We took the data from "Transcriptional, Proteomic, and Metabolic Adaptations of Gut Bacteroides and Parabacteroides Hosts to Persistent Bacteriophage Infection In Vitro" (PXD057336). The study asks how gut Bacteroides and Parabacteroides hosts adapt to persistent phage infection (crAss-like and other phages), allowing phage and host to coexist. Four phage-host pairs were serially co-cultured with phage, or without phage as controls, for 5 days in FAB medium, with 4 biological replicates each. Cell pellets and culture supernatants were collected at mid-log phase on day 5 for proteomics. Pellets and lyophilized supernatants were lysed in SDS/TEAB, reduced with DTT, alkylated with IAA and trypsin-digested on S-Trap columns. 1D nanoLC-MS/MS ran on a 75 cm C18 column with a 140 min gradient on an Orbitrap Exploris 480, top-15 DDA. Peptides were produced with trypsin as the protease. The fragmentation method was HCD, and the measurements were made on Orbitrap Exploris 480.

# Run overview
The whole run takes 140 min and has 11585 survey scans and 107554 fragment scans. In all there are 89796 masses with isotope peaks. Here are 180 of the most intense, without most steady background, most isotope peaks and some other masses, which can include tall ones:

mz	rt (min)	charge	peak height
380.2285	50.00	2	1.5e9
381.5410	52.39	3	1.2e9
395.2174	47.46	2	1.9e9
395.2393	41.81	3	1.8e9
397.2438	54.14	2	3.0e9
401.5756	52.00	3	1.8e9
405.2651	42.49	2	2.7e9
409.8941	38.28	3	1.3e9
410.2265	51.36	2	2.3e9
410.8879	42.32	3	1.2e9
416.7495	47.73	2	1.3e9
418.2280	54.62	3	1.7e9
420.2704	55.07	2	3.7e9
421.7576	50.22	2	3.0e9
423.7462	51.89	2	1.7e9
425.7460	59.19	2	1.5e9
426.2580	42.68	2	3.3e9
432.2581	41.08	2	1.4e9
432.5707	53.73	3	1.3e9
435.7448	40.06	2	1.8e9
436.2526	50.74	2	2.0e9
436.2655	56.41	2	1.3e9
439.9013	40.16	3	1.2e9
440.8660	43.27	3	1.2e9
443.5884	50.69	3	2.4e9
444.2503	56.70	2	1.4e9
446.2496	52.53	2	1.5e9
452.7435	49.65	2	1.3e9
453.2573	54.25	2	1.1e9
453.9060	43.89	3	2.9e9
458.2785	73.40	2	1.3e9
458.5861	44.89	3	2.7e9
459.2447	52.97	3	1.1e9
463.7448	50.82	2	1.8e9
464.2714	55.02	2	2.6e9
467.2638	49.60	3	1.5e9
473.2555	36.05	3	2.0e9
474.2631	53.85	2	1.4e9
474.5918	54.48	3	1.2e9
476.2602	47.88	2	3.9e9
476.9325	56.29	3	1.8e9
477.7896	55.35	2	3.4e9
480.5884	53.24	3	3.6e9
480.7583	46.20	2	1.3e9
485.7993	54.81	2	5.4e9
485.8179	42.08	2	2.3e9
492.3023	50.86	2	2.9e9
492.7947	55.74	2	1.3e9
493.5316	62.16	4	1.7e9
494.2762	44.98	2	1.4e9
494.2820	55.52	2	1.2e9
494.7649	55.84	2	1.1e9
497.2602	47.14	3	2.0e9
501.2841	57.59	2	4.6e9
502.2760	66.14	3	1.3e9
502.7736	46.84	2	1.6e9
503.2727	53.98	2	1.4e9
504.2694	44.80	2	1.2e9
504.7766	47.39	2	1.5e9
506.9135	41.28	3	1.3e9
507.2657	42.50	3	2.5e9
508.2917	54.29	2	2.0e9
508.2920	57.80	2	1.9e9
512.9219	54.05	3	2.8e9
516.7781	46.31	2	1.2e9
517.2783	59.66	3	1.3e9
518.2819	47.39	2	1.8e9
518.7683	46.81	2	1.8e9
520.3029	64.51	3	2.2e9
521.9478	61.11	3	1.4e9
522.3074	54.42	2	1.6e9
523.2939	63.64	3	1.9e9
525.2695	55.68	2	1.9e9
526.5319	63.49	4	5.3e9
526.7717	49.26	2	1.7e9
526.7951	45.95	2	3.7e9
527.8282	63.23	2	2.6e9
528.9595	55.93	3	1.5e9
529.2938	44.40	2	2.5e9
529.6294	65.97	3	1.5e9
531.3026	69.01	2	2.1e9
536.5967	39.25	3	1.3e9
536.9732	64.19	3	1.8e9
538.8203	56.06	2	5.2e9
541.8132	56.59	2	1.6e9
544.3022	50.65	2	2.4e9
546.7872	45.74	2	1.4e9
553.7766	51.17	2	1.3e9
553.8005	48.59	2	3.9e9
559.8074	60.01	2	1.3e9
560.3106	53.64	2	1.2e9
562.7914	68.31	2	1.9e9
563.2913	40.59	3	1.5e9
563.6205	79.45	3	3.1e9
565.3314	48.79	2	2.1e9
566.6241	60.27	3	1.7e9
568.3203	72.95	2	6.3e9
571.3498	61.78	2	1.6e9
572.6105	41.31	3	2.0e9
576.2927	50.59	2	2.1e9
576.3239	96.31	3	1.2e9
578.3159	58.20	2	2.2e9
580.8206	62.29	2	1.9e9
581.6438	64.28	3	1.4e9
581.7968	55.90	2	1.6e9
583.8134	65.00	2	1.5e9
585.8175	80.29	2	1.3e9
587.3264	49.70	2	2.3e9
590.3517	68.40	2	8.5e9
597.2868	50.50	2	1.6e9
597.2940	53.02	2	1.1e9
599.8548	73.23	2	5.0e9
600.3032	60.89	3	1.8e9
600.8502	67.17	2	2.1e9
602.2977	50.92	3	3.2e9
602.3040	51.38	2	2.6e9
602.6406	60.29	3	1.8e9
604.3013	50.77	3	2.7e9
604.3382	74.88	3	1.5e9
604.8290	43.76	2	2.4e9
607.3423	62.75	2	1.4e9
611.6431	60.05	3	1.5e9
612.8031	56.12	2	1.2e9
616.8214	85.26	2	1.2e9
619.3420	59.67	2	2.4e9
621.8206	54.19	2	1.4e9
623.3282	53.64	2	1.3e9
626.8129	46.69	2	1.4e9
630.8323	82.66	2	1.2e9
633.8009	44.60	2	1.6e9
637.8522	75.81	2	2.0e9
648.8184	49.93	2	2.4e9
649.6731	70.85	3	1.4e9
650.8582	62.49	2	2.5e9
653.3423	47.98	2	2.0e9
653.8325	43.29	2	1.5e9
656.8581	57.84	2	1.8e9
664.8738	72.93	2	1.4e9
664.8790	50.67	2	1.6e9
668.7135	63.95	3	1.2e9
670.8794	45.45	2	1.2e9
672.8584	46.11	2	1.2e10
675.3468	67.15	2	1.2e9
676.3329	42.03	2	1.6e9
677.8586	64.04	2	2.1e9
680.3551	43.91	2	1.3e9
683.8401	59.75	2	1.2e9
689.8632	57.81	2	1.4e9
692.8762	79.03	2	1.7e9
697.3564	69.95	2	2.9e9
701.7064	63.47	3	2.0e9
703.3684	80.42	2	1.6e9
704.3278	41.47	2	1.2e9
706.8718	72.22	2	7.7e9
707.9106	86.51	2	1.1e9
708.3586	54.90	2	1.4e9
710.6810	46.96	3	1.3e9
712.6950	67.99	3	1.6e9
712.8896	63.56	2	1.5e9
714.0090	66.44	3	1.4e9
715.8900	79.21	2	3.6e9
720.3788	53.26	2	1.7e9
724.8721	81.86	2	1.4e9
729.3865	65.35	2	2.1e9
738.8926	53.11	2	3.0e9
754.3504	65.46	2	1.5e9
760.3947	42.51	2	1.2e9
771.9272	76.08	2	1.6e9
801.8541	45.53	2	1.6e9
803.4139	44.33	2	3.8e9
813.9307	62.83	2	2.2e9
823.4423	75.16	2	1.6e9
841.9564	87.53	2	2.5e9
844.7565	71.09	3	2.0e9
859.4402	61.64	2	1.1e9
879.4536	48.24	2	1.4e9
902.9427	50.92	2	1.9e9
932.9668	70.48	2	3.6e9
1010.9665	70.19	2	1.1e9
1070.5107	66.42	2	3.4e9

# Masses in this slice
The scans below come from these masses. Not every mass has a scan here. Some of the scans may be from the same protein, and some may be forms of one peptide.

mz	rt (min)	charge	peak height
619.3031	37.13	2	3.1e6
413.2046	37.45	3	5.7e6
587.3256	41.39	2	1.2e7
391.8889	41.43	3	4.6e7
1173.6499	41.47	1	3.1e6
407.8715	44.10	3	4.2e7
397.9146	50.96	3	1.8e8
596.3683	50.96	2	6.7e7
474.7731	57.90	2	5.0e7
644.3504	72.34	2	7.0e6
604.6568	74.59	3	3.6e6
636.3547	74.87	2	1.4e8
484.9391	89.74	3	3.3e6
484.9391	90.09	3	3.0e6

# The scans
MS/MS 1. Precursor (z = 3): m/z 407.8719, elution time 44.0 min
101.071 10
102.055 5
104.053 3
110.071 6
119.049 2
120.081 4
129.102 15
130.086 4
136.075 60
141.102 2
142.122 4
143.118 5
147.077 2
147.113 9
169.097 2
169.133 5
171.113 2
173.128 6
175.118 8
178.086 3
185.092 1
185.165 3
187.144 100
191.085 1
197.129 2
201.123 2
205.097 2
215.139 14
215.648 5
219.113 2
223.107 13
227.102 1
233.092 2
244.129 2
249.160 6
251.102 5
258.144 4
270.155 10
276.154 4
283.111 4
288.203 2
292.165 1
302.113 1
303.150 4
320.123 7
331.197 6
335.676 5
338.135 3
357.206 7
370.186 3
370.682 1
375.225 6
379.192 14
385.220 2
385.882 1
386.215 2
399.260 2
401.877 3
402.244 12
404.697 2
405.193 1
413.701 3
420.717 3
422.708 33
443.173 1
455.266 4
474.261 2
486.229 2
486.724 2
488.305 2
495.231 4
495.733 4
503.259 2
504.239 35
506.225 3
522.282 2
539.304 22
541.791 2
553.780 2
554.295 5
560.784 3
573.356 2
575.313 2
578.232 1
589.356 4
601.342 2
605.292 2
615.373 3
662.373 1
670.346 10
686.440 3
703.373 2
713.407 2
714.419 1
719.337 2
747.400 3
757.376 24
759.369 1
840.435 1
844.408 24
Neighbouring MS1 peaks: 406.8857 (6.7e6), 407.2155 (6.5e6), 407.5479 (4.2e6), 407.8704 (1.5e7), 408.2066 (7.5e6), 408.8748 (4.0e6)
Assigned peaks: {"y1": 175.118, "y2": 288.203, "y3": 402.244, "y4": 539.304, "y4++": 270.155, "y5": 670.346, "y5++": 335.676, "y6": 757.376, "y6++": 379.192, "y7": 844.408, "y7++": 422.708, "y8++": 504.239, "y9++": 560.784, "b2": 215.139, "y3-NH3": 385.220, "y4-NH3": 522.282, "y6-H2O++": 370.186, "y6-NH3++": 370.682, "y7-H2O++": 413.701, "y8-H2O++": 495.231, "b2-H2O": 197.129, "a2": 187.144, "YS-CO internal": 223.107, "YS-H2O internal": 233.092, "YS internal": 251.102, "YSS-H2O internal": 320.123, "YSS internal": 338.135, "SSMH internal": 443.173, "imm M": 104.053, "imm H": 110.071, "imm Y": 136.075, "y8-H2O++ iso1": 495.733}
Likeliest peptide: TLYSSMHNIR
ID confidence: 0.99

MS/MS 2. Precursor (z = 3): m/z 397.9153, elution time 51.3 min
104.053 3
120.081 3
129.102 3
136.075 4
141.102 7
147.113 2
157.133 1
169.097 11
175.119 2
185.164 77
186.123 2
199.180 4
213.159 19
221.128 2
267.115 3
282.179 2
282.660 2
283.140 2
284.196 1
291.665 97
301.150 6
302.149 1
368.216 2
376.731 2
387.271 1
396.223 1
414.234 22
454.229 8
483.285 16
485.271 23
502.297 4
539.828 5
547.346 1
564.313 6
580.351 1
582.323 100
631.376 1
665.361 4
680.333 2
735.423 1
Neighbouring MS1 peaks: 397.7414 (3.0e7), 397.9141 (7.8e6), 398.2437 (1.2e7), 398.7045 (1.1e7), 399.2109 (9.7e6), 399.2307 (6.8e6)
Assigned peaks: {"y1": 175.119, "y7++": 376.731, "y10++": 483.285, "y11++": 539.828, "b3": 284.196, "y7-NH3": 735.423, "y7-NH3++": 368.216, "a2": 199.180}
Likeliest peptide: LLGGVPGVRPAR
ID confidence: 0.90

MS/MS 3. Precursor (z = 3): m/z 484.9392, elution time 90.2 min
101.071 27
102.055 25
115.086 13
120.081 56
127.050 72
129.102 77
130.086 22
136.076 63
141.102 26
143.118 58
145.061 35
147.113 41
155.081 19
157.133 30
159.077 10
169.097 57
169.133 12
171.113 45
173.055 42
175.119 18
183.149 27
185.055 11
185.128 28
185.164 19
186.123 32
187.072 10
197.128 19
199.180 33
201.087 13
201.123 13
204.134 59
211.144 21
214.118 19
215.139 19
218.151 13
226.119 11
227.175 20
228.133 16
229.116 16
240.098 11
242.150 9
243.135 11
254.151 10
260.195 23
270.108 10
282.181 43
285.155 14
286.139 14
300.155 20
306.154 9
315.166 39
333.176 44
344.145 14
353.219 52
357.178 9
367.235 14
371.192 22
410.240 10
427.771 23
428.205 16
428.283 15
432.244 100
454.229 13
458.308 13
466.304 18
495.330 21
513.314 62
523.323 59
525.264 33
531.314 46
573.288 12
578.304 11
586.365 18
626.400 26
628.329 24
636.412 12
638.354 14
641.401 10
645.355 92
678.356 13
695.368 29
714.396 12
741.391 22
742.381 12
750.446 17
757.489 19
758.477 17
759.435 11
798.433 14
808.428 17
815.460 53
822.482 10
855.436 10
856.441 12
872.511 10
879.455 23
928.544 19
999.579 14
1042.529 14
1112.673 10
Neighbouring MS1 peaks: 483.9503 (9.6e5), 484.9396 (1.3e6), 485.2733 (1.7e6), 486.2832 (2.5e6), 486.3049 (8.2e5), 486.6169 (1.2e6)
Assigned peaks: {"y1": 147.113, "y2": 204.134, "y3": 333.176, "y4": 432.244, "y5": 531.314, "y6": 645.355, "y8": 815.460, "y9": 928.544, "y10": 999.579, "y11": 1112.673, "b2": 173.055, "b3": 270.108, "b5": 454.229, "b6": 525.264, "b7": 638.354, "b8": 695.368, "y1-H2O": 129.102, "y1-NH3": 130.086, "y2-H2O": 186.123, "y3-H2O": 315.166, "y6-NH3": 628.329, "y8-NH3": 798.433, "a2": 145.061, "ALG internal": 242.150, "PAL internal": 282.181, "GLN internal": 285.155, "VEG internal": 286.139, "PALA internal": 353.219, "PALAL internal": 466.304, "PALALG internal": 523.323, "imm E": 102.055}
Likeliest peptide: GDPALALGLNVVEGK
ID confidence: 0.99

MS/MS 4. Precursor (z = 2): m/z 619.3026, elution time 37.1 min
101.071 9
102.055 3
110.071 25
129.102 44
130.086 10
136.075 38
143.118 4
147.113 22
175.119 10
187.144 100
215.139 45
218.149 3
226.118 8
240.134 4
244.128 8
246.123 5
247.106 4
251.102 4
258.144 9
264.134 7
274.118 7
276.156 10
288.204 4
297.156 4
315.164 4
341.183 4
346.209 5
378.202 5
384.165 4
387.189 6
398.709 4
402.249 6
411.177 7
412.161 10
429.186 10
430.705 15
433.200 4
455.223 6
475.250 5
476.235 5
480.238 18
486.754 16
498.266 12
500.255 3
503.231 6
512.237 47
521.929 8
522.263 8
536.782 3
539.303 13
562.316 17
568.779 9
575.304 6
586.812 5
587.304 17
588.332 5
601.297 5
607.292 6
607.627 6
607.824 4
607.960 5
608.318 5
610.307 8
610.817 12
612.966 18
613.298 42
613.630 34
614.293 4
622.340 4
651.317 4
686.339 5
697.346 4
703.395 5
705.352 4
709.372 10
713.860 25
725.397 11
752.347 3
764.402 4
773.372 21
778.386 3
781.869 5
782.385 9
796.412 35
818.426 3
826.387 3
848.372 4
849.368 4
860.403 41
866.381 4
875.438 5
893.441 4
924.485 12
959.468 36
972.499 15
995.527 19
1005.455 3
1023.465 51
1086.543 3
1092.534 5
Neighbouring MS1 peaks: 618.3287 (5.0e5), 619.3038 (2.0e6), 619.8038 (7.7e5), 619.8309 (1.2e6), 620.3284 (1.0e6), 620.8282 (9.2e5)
Compared with scan 1, this peptide measures about 16.00 Da heavier. Shared peaks include that scan's b2, y1, y2, y3 and y4. Moved by the same mass, divided by the ion's charge: that scan's y5 to 686.339, y6 to 773.372, y6++ to 387.189, y7 to 860.403, y7++ to 430.705.
Assigned peaks: {"y1": 175.119, "y2": 288.204, "y3": 402.249, "y4": 539.303, "y5": 686.339, "y6": 773.372, "y6++": 387.189, "y7": 860.403, "y7++": 430.705, "y8": 1023.465, "y8++": 512.237, "y9++": 568.779, "b2": 215.139, "b3": 378.202, "y5-CH4SO": 622.340, "y6-CH4SO": 709.372, "y7-CH4SO++": 398.709, "y8-CH4SO": 959.468, "y8-H2O": 1005.455, "y8-CH4SO++": 480.238, "y8-H2O++": 503.231, "y9-CH4SO++": 536.782, "a2": 187.144, "precursor-CH4SO++": 587.304, "imm H": 110.071, "imm Y": 136.075}
Likeliest peptide: TLYSSM(ox)HNIR
ID confidence: 0.99
Probable co-eluting peptide: DKAQAHIEAGAK (2+, m/z 619.83): y1 147.113, y2 218.149, b2 244.128, b3 315.164, y4 346.209, y5 475.250, y6 588.332, b6 651.317, y7 725.397, b7 764.402, b8 893.441, y9 924.485, y10 995.527, b11 1092.534

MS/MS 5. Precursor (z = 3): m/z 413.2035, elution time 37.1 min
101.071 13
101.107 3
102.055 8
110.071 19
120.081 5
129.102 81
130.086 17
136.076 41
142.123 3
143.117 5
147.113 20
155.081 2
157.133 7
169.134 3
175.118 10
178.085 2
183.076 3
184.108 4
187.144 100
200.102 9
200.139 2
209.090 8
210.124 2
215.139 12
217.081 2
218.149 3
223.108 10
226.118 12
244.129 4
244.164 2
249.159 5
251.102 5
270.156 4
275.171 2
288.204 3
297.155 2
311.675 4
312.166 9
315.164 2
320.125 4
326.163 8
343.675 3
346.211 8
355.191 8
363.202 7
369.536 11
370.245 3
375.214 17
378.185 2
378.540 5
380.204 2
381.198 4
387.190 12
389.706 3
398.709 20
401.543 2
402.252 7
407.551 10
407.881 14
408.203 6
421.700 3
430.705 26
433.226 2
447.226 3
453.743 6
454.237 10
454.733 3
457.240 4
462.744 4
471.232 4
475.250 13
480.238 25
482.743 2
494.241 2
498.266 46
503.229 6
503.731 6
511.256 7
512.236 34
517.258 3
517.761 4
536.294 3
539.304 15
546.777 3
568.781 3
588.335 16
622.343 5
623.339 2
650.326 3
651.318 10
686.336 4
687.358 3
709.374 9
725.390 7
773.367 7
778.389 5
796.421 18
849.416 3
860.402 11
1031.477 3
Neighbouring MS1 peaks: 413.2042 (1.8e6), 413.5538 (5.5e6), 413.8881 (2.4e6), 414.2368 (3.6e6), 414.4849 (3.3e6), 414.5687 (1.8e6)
The same neutral mass as scan 4, at another charge and at about the same time. Shared peaks include that scan's y4, y5, y6, y6++, y7, y7++, y8++ and y9++.
Assigned peaks: {"y1": 175.118, "y2": 288.204, "y3": 402.252, "y4": 539.304, "y4++": 270.156, "y5": 686.336, "y5++": 343.675, "y6": 773.367, "y6++": 387.190, "y7": 860.402, "y7++": 430.705, "y8++": 512.236, "y9++": 568.781, "b2": 215.139, "y5-CH4SO": 622.343, "y5-CH4SO++": 311.675, "y6-CH4SO": 709.374, "y6-CH4SO++": 355.191, "y6-H2O++": 378.185, "y7-CH4SO++": 398.709, "y7-H2O++": 421.700, "y8-CH4SO++": 480.238, "y8-H2O++": 503.229, "y8-NH3++": 503.731, "b4-H2O": 447.226, "a2": 187.144, "imm H": 110.071, "imm Y": 136.076}
Likeliest peptide: TLYSSM(ox)HNIR
ID confidence: 0.99
Probable co-eluting peptide: DKAQAHIEAGAK (3+, m/z 413.55): y1 147.113, y2 218.149, b2 244.129, y3 275.171, b3 315.164, y4 346.211, y5 475.250, y6 588.335, b6 651.318, y7 725.390

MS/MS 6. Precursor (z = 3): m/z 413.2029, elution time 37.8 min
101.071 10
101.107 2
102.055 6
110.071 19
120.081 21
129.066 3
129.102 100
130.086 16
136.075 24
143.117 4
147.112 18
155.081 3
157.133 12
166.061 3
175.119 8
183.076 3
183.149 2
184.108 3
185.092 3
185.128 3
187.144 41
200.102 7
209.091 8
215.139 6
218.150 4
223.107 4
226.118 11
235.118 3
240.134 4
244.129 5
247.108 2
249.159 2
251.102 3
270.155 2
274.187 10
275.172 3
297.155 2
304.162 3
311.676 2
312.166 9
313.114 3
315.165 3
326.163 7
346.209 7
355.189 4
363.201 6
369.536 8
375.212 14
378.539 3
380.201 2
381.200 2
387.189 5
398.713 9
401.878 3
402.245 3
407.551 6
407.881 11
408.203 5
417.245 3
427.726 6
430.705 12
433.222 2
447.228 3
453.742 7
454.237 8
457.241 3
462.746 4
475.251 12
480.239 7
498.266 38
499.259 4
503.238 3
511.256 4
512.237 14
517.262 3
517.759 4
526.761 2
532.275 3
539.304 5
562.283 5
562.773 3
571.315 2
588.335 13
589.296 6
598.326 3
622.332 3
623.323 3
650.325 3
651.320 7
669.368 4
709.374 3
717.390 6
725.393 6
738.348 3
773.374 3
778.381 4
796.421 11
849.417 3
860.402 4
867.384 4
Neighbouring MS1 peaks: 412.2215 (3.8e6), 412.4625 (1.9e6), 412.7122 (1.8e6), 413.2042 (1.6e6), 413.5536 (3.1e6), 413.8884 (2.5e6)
The same precursor as scan 5. The peaks in common include that scan's y3, y4, y4++, y6, y6++, y7, y7++ and y8++.
Assigned peaks: {"y1": 175.119, "y3": 402.245, "y4": 539.304, "y4++": 270.155, "y6": 773.374, "y6++": 387.189, "y7": 860.402, "y7++": 430.705, "y8++": 512.237, "b2": 215.139, "y6-CH4SO": 709.374, "y6-CH4SO++": 355.189, "y8-CH4SO++": 480.239, "b4-H2O": 447.228, "a2": 187.144, "imm H": 110.071, "imm Y": 136.075}
Likeliest peptide: TLYSSM(ox)HNIR
ID confidence: 0.99
Probable co-eluting peptide: DKAQAHIEAGAK (3+, m/z 413.55): y1 147.112, y2 218.150, b2 244.129, y3 275.172, b3 315.165, y4 346.209, y5 475.251, y6 588.335, b6 651.320, y7 725.393

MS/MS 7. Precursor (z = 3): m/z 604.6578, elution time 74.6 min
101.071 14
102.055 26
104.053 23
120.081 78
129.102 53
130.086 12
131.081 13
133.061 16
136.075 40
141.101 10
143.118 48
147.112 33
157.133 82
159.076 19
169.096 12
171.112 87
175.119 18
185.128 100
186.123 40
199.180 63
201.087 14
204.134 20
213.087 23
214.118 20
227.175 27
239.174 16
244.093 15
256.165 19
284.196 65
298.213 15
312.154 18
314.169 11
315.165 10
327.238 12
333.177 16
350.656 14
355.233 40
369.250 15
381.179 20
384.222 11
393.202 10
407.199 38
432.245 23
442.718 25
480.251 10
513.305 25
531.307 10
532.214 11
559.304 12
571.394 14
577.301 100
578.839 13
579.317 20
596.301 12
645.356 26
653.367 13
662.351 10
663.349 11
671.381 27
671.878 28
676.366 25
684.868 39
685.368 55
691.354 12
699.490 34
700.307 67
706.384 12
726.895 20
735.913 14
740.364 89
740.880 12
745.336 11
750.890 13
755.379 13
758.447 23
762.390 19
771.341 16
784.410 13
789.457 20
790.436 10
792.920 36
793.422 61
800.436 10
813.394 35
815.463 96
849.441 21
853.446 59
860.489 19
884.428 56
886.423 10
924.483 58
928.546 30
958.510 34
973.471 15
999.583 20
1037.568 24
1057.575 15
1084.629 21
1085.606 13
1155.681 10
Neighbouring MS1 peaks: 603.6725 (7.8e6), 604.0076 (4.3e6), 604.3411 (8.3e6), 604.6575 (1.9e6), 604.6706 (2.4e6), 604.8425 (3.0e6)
Compared with scan 3, this peptide measures about 359.16 Da heavier. The peaks in common include scan 3's y2, y3, y4, y5, y6, y8, y9 and y10. Moved by the same mass: scan 3's b2 to 532.214 (b5 here), b5 to 813.394 (b8 here), b6 to 884.428 (b9 here).
Assigned peaks: {"y1": 147.112, "y2": 204.134, "y3": 333.177, "y4": 432.245, "y5": 531.307, "y6": 645.356, "y7": 758.447, "y8": 815.463, "y9": 928.546, "y10": 999.583, "b5": 532.214, "b7": 700.307, "b7++": 350.656, "b8": 813.394, "b8++": 407.199, "b9": 884.428, "b9++": 442.718, "y1-H2O": 129.102, "y1-NH3": 130.086, "y2-H2O": 186.123, "y3-H2O": 315.165, "y5-H2O": 513.305, "ALA internal": 256.165, "LGL internal": 284.196, "LAL internal": 298.213, "LALG internal": 355.233, "ALAL internal": 369.250, "GLNV internal": 384.222, "imm E": 102.055}
Likeliest peptide: AC(cam)KGDPALALGLNVVEGK
ID confidence: 0.99

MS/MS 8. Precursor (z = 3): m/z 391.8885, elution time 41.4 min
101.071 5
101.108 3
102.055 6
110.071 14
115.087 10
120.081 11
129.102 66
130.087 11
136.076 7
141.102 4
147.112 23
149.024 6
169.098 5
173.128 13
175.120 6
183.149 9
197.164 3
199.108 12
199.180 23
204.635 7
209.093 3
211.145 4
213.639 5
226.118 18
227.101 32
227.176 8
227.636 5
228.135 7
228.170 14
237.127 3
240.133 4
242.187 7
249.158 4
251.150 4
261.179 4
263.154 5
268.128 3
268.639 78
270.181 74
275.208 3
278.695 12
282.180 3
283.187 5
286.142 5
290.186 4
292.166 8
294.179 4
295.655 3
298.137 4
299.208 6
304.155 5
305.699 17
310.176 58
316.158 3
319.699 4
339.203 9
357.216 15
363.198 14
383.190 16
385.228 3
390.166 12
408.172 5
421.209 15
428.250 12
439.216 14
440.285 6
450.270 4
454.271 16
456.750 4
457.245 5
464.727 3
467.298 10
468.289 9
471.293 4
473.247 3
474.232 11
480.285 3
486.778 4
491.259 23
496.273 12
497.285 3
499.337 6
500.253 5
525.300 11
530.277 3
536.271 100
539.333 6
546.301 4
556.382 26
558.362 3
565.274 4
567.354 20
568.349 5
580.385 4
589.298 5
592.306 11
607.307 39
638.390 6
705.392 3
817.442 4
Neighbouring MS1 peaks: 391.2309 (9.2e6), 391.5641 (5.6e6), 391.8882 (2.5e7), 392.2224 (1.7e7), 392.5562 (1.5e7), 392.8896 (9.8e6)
Assigned peaks: {"y1": 147.112, "y2": 310.176, "y3": 439.216, "y4": 536.271, "y4++": 268.639, "y5": 607.307, "y5++": 304.155, "y7": 817.442, "b2": 228.170, "b3": 357.216, "b4": 454.271, "b4++": 227.636, "b5": 567.354, "b6": 638.390, "b6++": 319.699, "y1-H2O": 129.102, "y1-NH3": 130.087, "y2-H2O": 292.166, "y3-H2O": 421.209, "y5-H2O": 589.298, "b2-NH3": 211.145, "b3-H2O": 339.203, "PIA internal": 282.180, "APE internal": 298.137, "PEY internal": 390.166, "imm K": 101.108, "imm E": 102.055, "imm Y": 136.076}
Likeliest peptide: VKEPIAPEYK
ID confidence: 0.99
Probable co-eluting peptide: KLPQLTQSTR (3+, m/z 391.23): y1 175.120, b2 242.187, y3 363.198, b4 467.298, y4 491.259, y5 592.306, y6 705.392

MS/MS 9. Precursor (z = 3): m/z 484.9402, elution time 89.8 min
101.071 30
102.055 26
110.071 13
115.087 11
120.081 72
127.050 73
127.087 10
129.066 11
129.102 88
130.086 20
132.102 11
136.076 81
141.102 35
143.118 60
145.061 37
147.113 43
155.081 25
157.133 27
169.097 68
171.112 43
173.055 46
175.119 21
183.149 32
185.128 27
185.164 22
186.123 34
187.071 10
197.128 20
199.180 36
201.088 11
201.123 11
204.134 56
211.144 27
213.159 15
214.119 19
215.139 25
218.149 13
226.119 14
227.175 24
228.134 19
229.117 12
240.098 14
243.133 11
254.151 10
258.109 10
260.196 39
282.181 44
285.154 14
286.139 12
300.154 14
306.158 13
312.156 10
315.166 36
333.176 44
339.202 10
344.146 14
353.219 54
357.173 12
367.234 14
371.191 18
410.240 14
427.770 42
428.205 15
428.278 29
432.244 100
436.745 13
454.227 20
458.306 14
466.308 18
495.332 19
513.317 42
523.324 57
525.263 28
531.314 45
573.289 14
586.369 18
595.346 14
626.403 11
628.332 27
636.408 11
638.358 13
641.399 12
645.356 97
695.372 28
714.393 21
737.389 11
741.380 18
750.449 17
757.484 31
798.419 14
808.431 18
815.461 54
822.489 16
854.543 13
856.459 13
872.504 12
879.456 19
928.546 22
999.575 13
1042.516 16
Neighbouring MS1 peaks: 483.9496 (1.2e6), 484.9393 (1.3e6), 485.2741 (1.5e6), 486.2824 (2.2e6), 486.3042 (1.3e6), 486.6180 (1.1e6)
The same precursor as scan 3 and at about the same time. Shared peaks include scan 3's y2, y3, y4, y5, y6, y8, y9 and y10.
Assigned peaks: {"y1": 147.113, "y2": 204.134, "y3": 333.176, "y4": 432.244, "y5": 531.314, "y6": 645.356, "y8": 815.461, "y9": 928.546, "y10": 999.575, "b2": 173.055, "b5": 454.227, "b6": 525.263, "b8": 695.372, "y1-H2O": 129.102, "y1-NH3": 130.086, "y2-H2O": 186.123, "y3-H2O": 315.166, "y6-NH3": 628.332, "a2": 145.061, "PAL internal": 282.181, "GLN internal": 285.154, "VEG internal": 286.139, "PALA internal": 353.219, "PALALG internal": 523.324, "imm E": 102.055}
Likeliest peptide: GDPALALGLNVVEGK
ID confidence: 0.99

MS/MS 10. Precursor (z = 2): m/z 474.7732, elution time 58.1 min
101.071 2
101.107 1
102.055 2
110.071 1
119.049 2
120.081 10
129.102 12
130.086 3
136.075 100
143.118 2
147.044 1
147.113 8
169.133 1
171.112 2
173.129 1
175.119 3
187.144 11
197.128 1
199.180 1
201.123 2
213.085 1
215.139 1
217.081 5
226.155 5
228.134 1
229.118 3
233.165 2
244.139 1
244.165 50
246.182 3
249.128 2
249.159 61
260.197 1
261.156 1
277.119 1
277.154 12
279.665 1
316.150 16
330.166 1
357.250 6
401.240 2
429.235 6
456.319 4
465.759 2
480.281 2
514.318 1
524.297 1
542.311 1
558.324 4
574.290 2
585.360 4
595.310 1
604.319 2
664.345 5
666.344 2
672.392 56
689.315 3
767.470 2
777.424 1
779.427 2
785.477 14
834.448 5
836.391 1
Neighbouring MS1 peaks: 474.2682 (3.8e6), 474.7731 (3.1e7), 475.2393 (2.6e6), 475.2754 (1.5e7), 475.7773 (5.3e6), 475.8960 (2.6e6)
Assigned peaks: {"y1": 147.113, "y2": 244.165, "y3": 357.250, "y4": 456.319, "y5": 585.360, "y6": 672.392, "y7": 785.477, "b2": 277.154, "y1-H2O": 129.102, "y1-NH3": 130.086, "y2-H2O": 226.155, "y7-H2O": 767.470, "b5-H2O": 574.290, "a2": 249.159, "LS-CO internal": 173.129, "LS internal": 201.123, "SE internal": 217.081, "EV internal": 229.118, "SEV internal": 316.150, "LSE internal": 330.166, "LSEV internal": 429.235, "imm K": 101.107, "imm E": 102.055, "imm Y": 136.075}
Likeliest peptide: YLSEVLPK
ID confidence: 0.99

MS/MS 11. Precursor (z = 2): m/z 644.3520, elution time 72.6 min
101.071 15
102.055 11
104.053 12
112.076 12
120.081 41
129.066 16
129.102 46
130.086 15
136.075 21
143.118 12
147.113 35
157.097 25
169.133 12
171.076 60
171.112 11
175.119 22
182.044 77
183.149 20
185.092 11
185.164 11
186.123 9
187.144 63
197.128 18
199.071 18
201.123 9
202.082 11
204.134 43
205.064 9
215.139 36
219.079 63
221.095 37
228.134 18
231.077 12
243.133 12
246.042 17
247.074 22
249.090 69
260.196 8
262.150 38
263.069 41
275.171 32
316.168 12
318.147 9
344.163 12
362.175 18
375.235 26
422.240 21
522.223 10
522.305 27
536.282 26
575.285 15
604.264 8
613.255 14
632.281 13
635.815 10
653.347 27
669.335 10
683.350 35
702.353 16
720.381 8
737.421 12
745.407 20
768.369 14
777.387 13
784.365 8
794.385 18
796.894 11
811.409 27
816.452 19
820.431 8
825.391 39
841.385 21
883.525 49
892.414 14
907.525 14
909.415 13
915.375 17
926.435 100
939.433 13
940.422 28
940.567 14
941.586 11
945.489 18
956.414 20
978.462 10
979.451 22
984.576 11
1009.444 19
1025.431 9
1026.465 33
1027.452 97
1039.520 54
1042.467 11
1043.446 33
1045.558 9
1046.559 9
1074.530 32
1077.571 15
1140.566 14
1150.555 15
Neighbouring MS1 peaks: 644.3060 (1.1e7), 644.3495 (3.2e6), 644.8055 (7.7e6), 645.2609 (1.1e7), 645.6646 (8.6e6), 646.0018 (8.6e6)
Assigned peaks: {"y1": 147.113, "y9": 883.525, "y10": 984.576, "b2": 157.097, "y1-NH3": 130.086, "a2": 129.102, "imm E": 102.055, "imm M": 104.053}
Likeliest peptide: VGM(ox)TPAGVAELVK
ID confidence: 0.90
Probable co-eluting peptide: M(ox)TIDQFNFAGK (2+, m/z 644.30): y2 204.134, b2 249.090, y3 275.171, b3 362.175, y4 422.240, y5 536.282, y6 683.350, y7 811.409, y8 926.435, y9 1039.520, y10 1140.566

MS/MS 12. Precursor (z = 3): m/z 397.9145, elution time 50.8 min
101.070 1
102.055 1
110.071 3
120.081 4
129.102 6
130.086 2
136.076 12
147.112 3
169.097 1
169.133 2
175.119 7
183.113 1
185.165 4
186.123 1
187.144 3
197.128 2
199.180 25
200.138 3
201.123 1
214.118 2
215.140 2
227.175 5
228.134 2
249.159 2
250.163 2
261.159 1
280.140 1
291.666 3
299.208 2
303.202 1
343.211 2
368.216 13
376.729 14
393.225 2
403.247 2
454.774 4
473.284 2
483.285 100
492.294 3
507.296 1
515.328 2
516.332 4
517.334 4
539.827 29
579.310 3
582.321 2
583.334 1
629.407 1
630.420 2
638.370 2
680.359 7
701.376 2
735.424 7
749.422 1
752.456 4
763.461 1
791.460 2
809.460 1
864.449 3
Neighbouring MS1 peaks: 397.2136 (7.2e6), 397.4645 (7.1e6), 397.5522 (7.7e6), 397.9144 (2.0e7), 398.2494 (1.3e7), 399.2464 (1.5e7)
Same precursor as scan 2 and at about the same time. Shared peaks include that scan's y1, y7++, y10++ and y11++.
Assigned peaks: {"y1": 175.119, "y3": 343.211, "y7": 752.456, "y7++": 376.729, "y9++": 454.774, "y10++": 483.285, "y11++": 539.827, "b2": 227.175, "y6-NH3": 638.370, "y7-NH3": 735.424, "y7-NH3++": 368.216, "a2": 199.180, "PA internal": 169.097, "VP-CO internal": 169.133, "VP internal": 197.128, "GGV internal": 214.118, "LGG internal": 228.134}
Likeliest peptide: LLGGVPGVRPAR
ID confidence: 0.99
Probable co-eluting peptide: HAALVPMQVAR (3+, m/z 398.22): b3 280.140, b4 393.225, y4 473.284, b5 492.294, y6 701.376

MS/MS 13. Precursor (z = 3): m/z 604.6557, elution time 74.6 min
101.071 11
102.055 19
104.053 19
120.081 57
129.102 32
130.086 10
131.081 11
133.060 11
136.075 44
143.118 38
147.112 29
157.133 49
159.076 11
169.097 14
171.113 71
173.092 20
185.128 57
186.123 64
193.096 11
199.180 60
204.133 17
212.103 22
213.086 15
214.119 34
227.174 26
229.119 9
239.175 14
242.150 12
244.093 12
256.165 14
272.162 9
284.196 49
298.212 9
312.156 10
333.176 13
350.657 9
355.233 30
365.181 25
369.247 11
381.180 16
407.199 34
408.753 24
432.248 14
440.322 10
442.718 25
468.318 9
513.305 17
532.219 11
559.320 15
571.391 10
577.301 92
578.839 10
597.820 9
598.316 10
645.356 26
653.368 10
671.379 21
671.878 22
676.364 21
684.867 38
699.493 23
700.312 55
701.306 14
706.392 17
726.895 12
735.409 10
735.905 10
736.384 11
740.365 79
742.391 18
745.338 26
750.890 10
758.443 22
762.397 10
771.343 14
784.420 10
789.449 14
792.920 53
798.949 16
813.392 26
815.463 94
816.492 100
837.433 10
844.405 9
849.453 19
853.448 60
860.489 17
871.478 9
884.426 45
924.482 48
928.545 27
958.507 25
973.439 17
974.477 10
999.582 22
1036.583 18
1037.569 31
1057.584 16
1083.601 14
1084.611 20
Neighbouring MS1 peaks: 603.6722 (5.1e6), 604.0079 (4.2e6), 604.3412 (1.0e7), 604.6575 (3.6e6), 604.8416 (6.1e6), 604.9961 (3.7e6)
The same precursor as scan 7 and at about the same time. Recurring here: that scan's y2, y3, y4, y6, y7, y8, y9 and y10.
Assigned peaks: {"y1": 147.112, "y2": 204.133, "y3": 333.176, "y4": 432.248, "y6": 645.356, "y7": 758.443, "y8": 815.463, "y9": 928.545, "y10": 999.582, "b5": 532.219, "b7": 700.312, "b7++": 350.657, "b8": 813.392, "b8++": 407.199, "b9": 884.426, "b9++": 442.718, "y1-H2O": 129.102, "y1-NH3": 130.086, "y5-H2O": 513.305, "ALG internal": 242.150, "ALA internal": 256.165, "LGL internal": 284.196, "LAL internal": 298.212, "LALG internal": 355.233, "ALAL internal": 369.247, "imm E": 102.055}
Likeliest peptide: AC(cam)KGDPALALGLNVVEGK
ID confidence: 0.90
Probable co-eluting peptide: KGESEDVVEMFGNQLK (3+, m/z 603.96): b2 186.123, y5 559.320, y6 706.392, b7 745.338, y7 837.433, b8 844.405, b9 973.439

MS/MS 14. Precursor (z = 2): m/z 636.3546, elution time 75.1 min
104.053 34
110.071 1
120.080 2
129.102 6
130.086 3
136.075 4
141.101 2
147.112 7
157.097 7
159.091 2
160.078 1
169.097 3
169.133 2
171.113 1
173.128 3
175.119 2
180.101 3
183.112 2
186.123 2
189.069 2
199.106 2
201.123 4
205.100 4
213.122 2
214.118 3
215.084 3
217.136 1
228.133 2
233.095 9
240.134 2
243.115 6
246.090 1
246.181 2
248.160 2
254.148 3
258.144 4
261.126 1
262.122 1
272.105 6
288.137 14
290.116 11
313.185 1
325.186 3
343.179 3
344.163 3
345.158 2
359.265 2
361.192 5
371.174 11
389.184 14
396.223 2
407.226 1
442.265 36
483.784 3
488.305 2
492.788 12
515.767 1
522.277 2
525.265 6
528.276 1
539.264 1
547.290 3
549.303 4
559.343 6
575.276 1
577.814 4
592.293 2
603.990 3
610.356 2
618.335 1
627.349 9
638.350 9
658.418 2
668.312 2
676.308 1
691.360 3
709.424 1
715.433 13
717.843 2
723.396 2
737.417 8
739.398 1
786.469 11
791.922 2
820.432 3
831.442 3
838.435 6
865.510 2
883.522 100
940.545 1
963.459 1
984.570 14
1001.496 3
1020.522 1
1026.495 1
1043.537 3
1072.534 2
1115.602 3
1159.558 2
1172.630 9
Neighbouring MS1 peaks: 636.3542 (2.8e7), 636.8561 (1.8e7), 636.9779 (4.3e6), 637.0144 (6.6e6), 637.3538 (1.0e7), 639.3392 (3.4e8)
Against scan 11, this peptide measures about 15.99 Da lighter. Shared peaks include scan 11's b2, y1, y9 and y10.
Assigned peaks: {"y1": 147.112, "y2": 246.181, "y3": 359.265, "y4": 488.305, "y5": 559.343, "y6": 658.418, "y7": 715.433, "y8": 786.469, "y9": 883.522, "y9++": 442.265, "y10": 984.570, "y10++": 492.788, "y11": 1115.602, "y12": 1172.630, "b2": 157.097, "b3": 288.137, "b4": 389.184, "y1-NH3": 130.086, "y9-H2O": 865.510, "y10-H2O++": 483.784, "y11-H2O++": 549.303, "y12-H2O++": 577.814, "b4-H2O": 371.174, "b6-H2O": 539.264, "a2": 129.102, "a4": 361.192, "precursor-H2O++": 627.349, "PA-CO internal": 141.101, "PA internal": 169.097, "VA internal": 171.113, "GM internal": 189.069, "TP internal": 199.106, "MT-CO internal": 205.100, "MT-H2O internal": 215.084, "AGV internal": 228.133, "MT internal": 233.095, "GMT-H2O internal": 272.105, "GMT internal": 290.116, "PAGV internal": 325.186, "PAGVA internal": 396.223, "PAGVAE internal": 525.265, "imm M": 104.053}
Likeliest peptide: VGMTPAGVAELVK
ID confidence: 0.99

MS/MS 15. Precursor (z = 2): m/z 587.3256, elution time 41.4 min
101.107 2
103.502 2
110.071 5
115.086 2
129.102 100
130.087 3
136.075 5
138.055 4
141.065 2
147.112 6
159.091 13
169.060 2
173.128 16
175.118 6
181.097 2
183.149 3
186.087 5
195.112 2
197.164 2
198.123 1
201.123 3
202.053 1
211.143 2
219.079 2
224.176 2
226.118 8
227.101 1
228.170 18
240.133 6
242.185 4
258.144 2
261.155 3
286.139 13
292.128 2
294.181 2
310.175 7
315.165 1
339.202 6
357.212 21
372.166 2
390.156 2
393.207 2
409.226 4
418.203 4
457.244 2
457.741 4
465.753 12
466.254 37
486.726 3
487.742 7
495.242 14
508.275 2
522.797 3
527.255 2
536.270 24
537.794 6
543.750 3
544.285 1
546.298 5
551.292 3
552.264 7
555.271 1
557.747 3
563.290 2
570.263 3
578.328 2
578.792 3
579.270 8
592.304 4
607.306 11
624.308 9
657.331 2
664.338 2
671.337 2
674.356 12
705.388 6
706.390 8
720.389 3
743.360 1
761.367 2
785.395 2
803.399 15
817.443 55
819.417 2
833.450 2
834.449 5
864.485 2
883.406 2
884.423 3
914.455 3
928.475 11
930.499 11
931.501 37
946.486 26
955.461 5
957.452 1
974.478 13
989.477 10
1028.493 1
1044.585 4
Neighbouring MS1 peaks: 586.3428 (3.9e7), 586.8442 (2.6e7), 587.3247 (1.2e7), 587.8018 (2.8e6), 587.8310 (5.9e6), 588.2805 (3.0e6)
Same neutral mass as scan 8, at another charge and at about the same time. The peaks in common include scan 8's b2, b3, y1, y2, y4, y5 and y7.
Assigned peaks: {"y1": 147.112, "y2": 310.175, "y4": 536.270, "y5": 607.306, "y6": 720.389, "y7": 817.443, "y7++": 409.226, "y8": 946.486, "y9++": 537.794, "b2": 228.170, "b3": 357.212, "b8": 864.485, "y1-H2O": 129.102, "y1-NH3": 130.087, "y8-H2O": 928.475, "b2-NH3": 211.143, "b3-H2O": 339.202, "precursor-H2O++": 578.328, "PIAPE internal": 508.275, "PIAPEY internal": 671.337, "imm K": 101.107, "imm Y": 136.075}
Likeliest peptide: VKEPIAPEYK
ID confidence: 0.90
Probable co-eluting peptide: KLPQLTQSTR (2+, m/z 586.34): y1 175.118, b2 242.185, y5 592.304, y6 705.388, y7 833.450, y8 930.499

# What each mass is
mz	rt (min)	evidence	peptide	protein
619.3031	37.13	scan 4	TLYSSM(ox)HNIR	ald
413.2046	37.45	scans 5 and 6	TLYSSM(ox)HNIR	ald
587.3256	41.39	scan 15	VKEPIAPEYK	ald
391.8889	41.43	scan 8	VKEPIAPEYK	ald
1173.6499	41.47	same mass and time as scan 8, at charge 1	VKEPIAPEYK	ald
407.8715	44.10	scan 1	TLYSSMHNIR	ald
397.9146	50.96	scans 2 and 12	LLGGVPGVRPAR	ald
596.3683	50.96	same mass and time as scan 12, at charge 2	LLGGVPGVRPAR	ald
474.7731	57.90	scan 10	YLSEVLPK	ald
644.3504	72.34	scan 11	VGM(ox)TPAGVAELVK	ald
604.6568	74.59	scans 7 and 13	AC(cam)KGDPALALGLNVVEGK	ald
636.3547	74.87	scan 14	VGMTPAGVAELVK	ald
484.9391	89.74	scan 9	GDPALALGLNVVEGK	ald
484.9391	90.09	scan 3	GDPALALGLNVVEGK	ald

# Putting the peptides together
- Scans 1, 2, 3, 4, 5, 6, 7, 8, 9, 10, 11, 12, 13, 14 and 15: 7 peptides of Alanine dehydrogenase (ald, A0A415A1W5, Bacteroides intestinalis). These scans cover residues 16-28, 74-83, 159-170, 206-213, 217-226 and 332-349 of its 368 residues.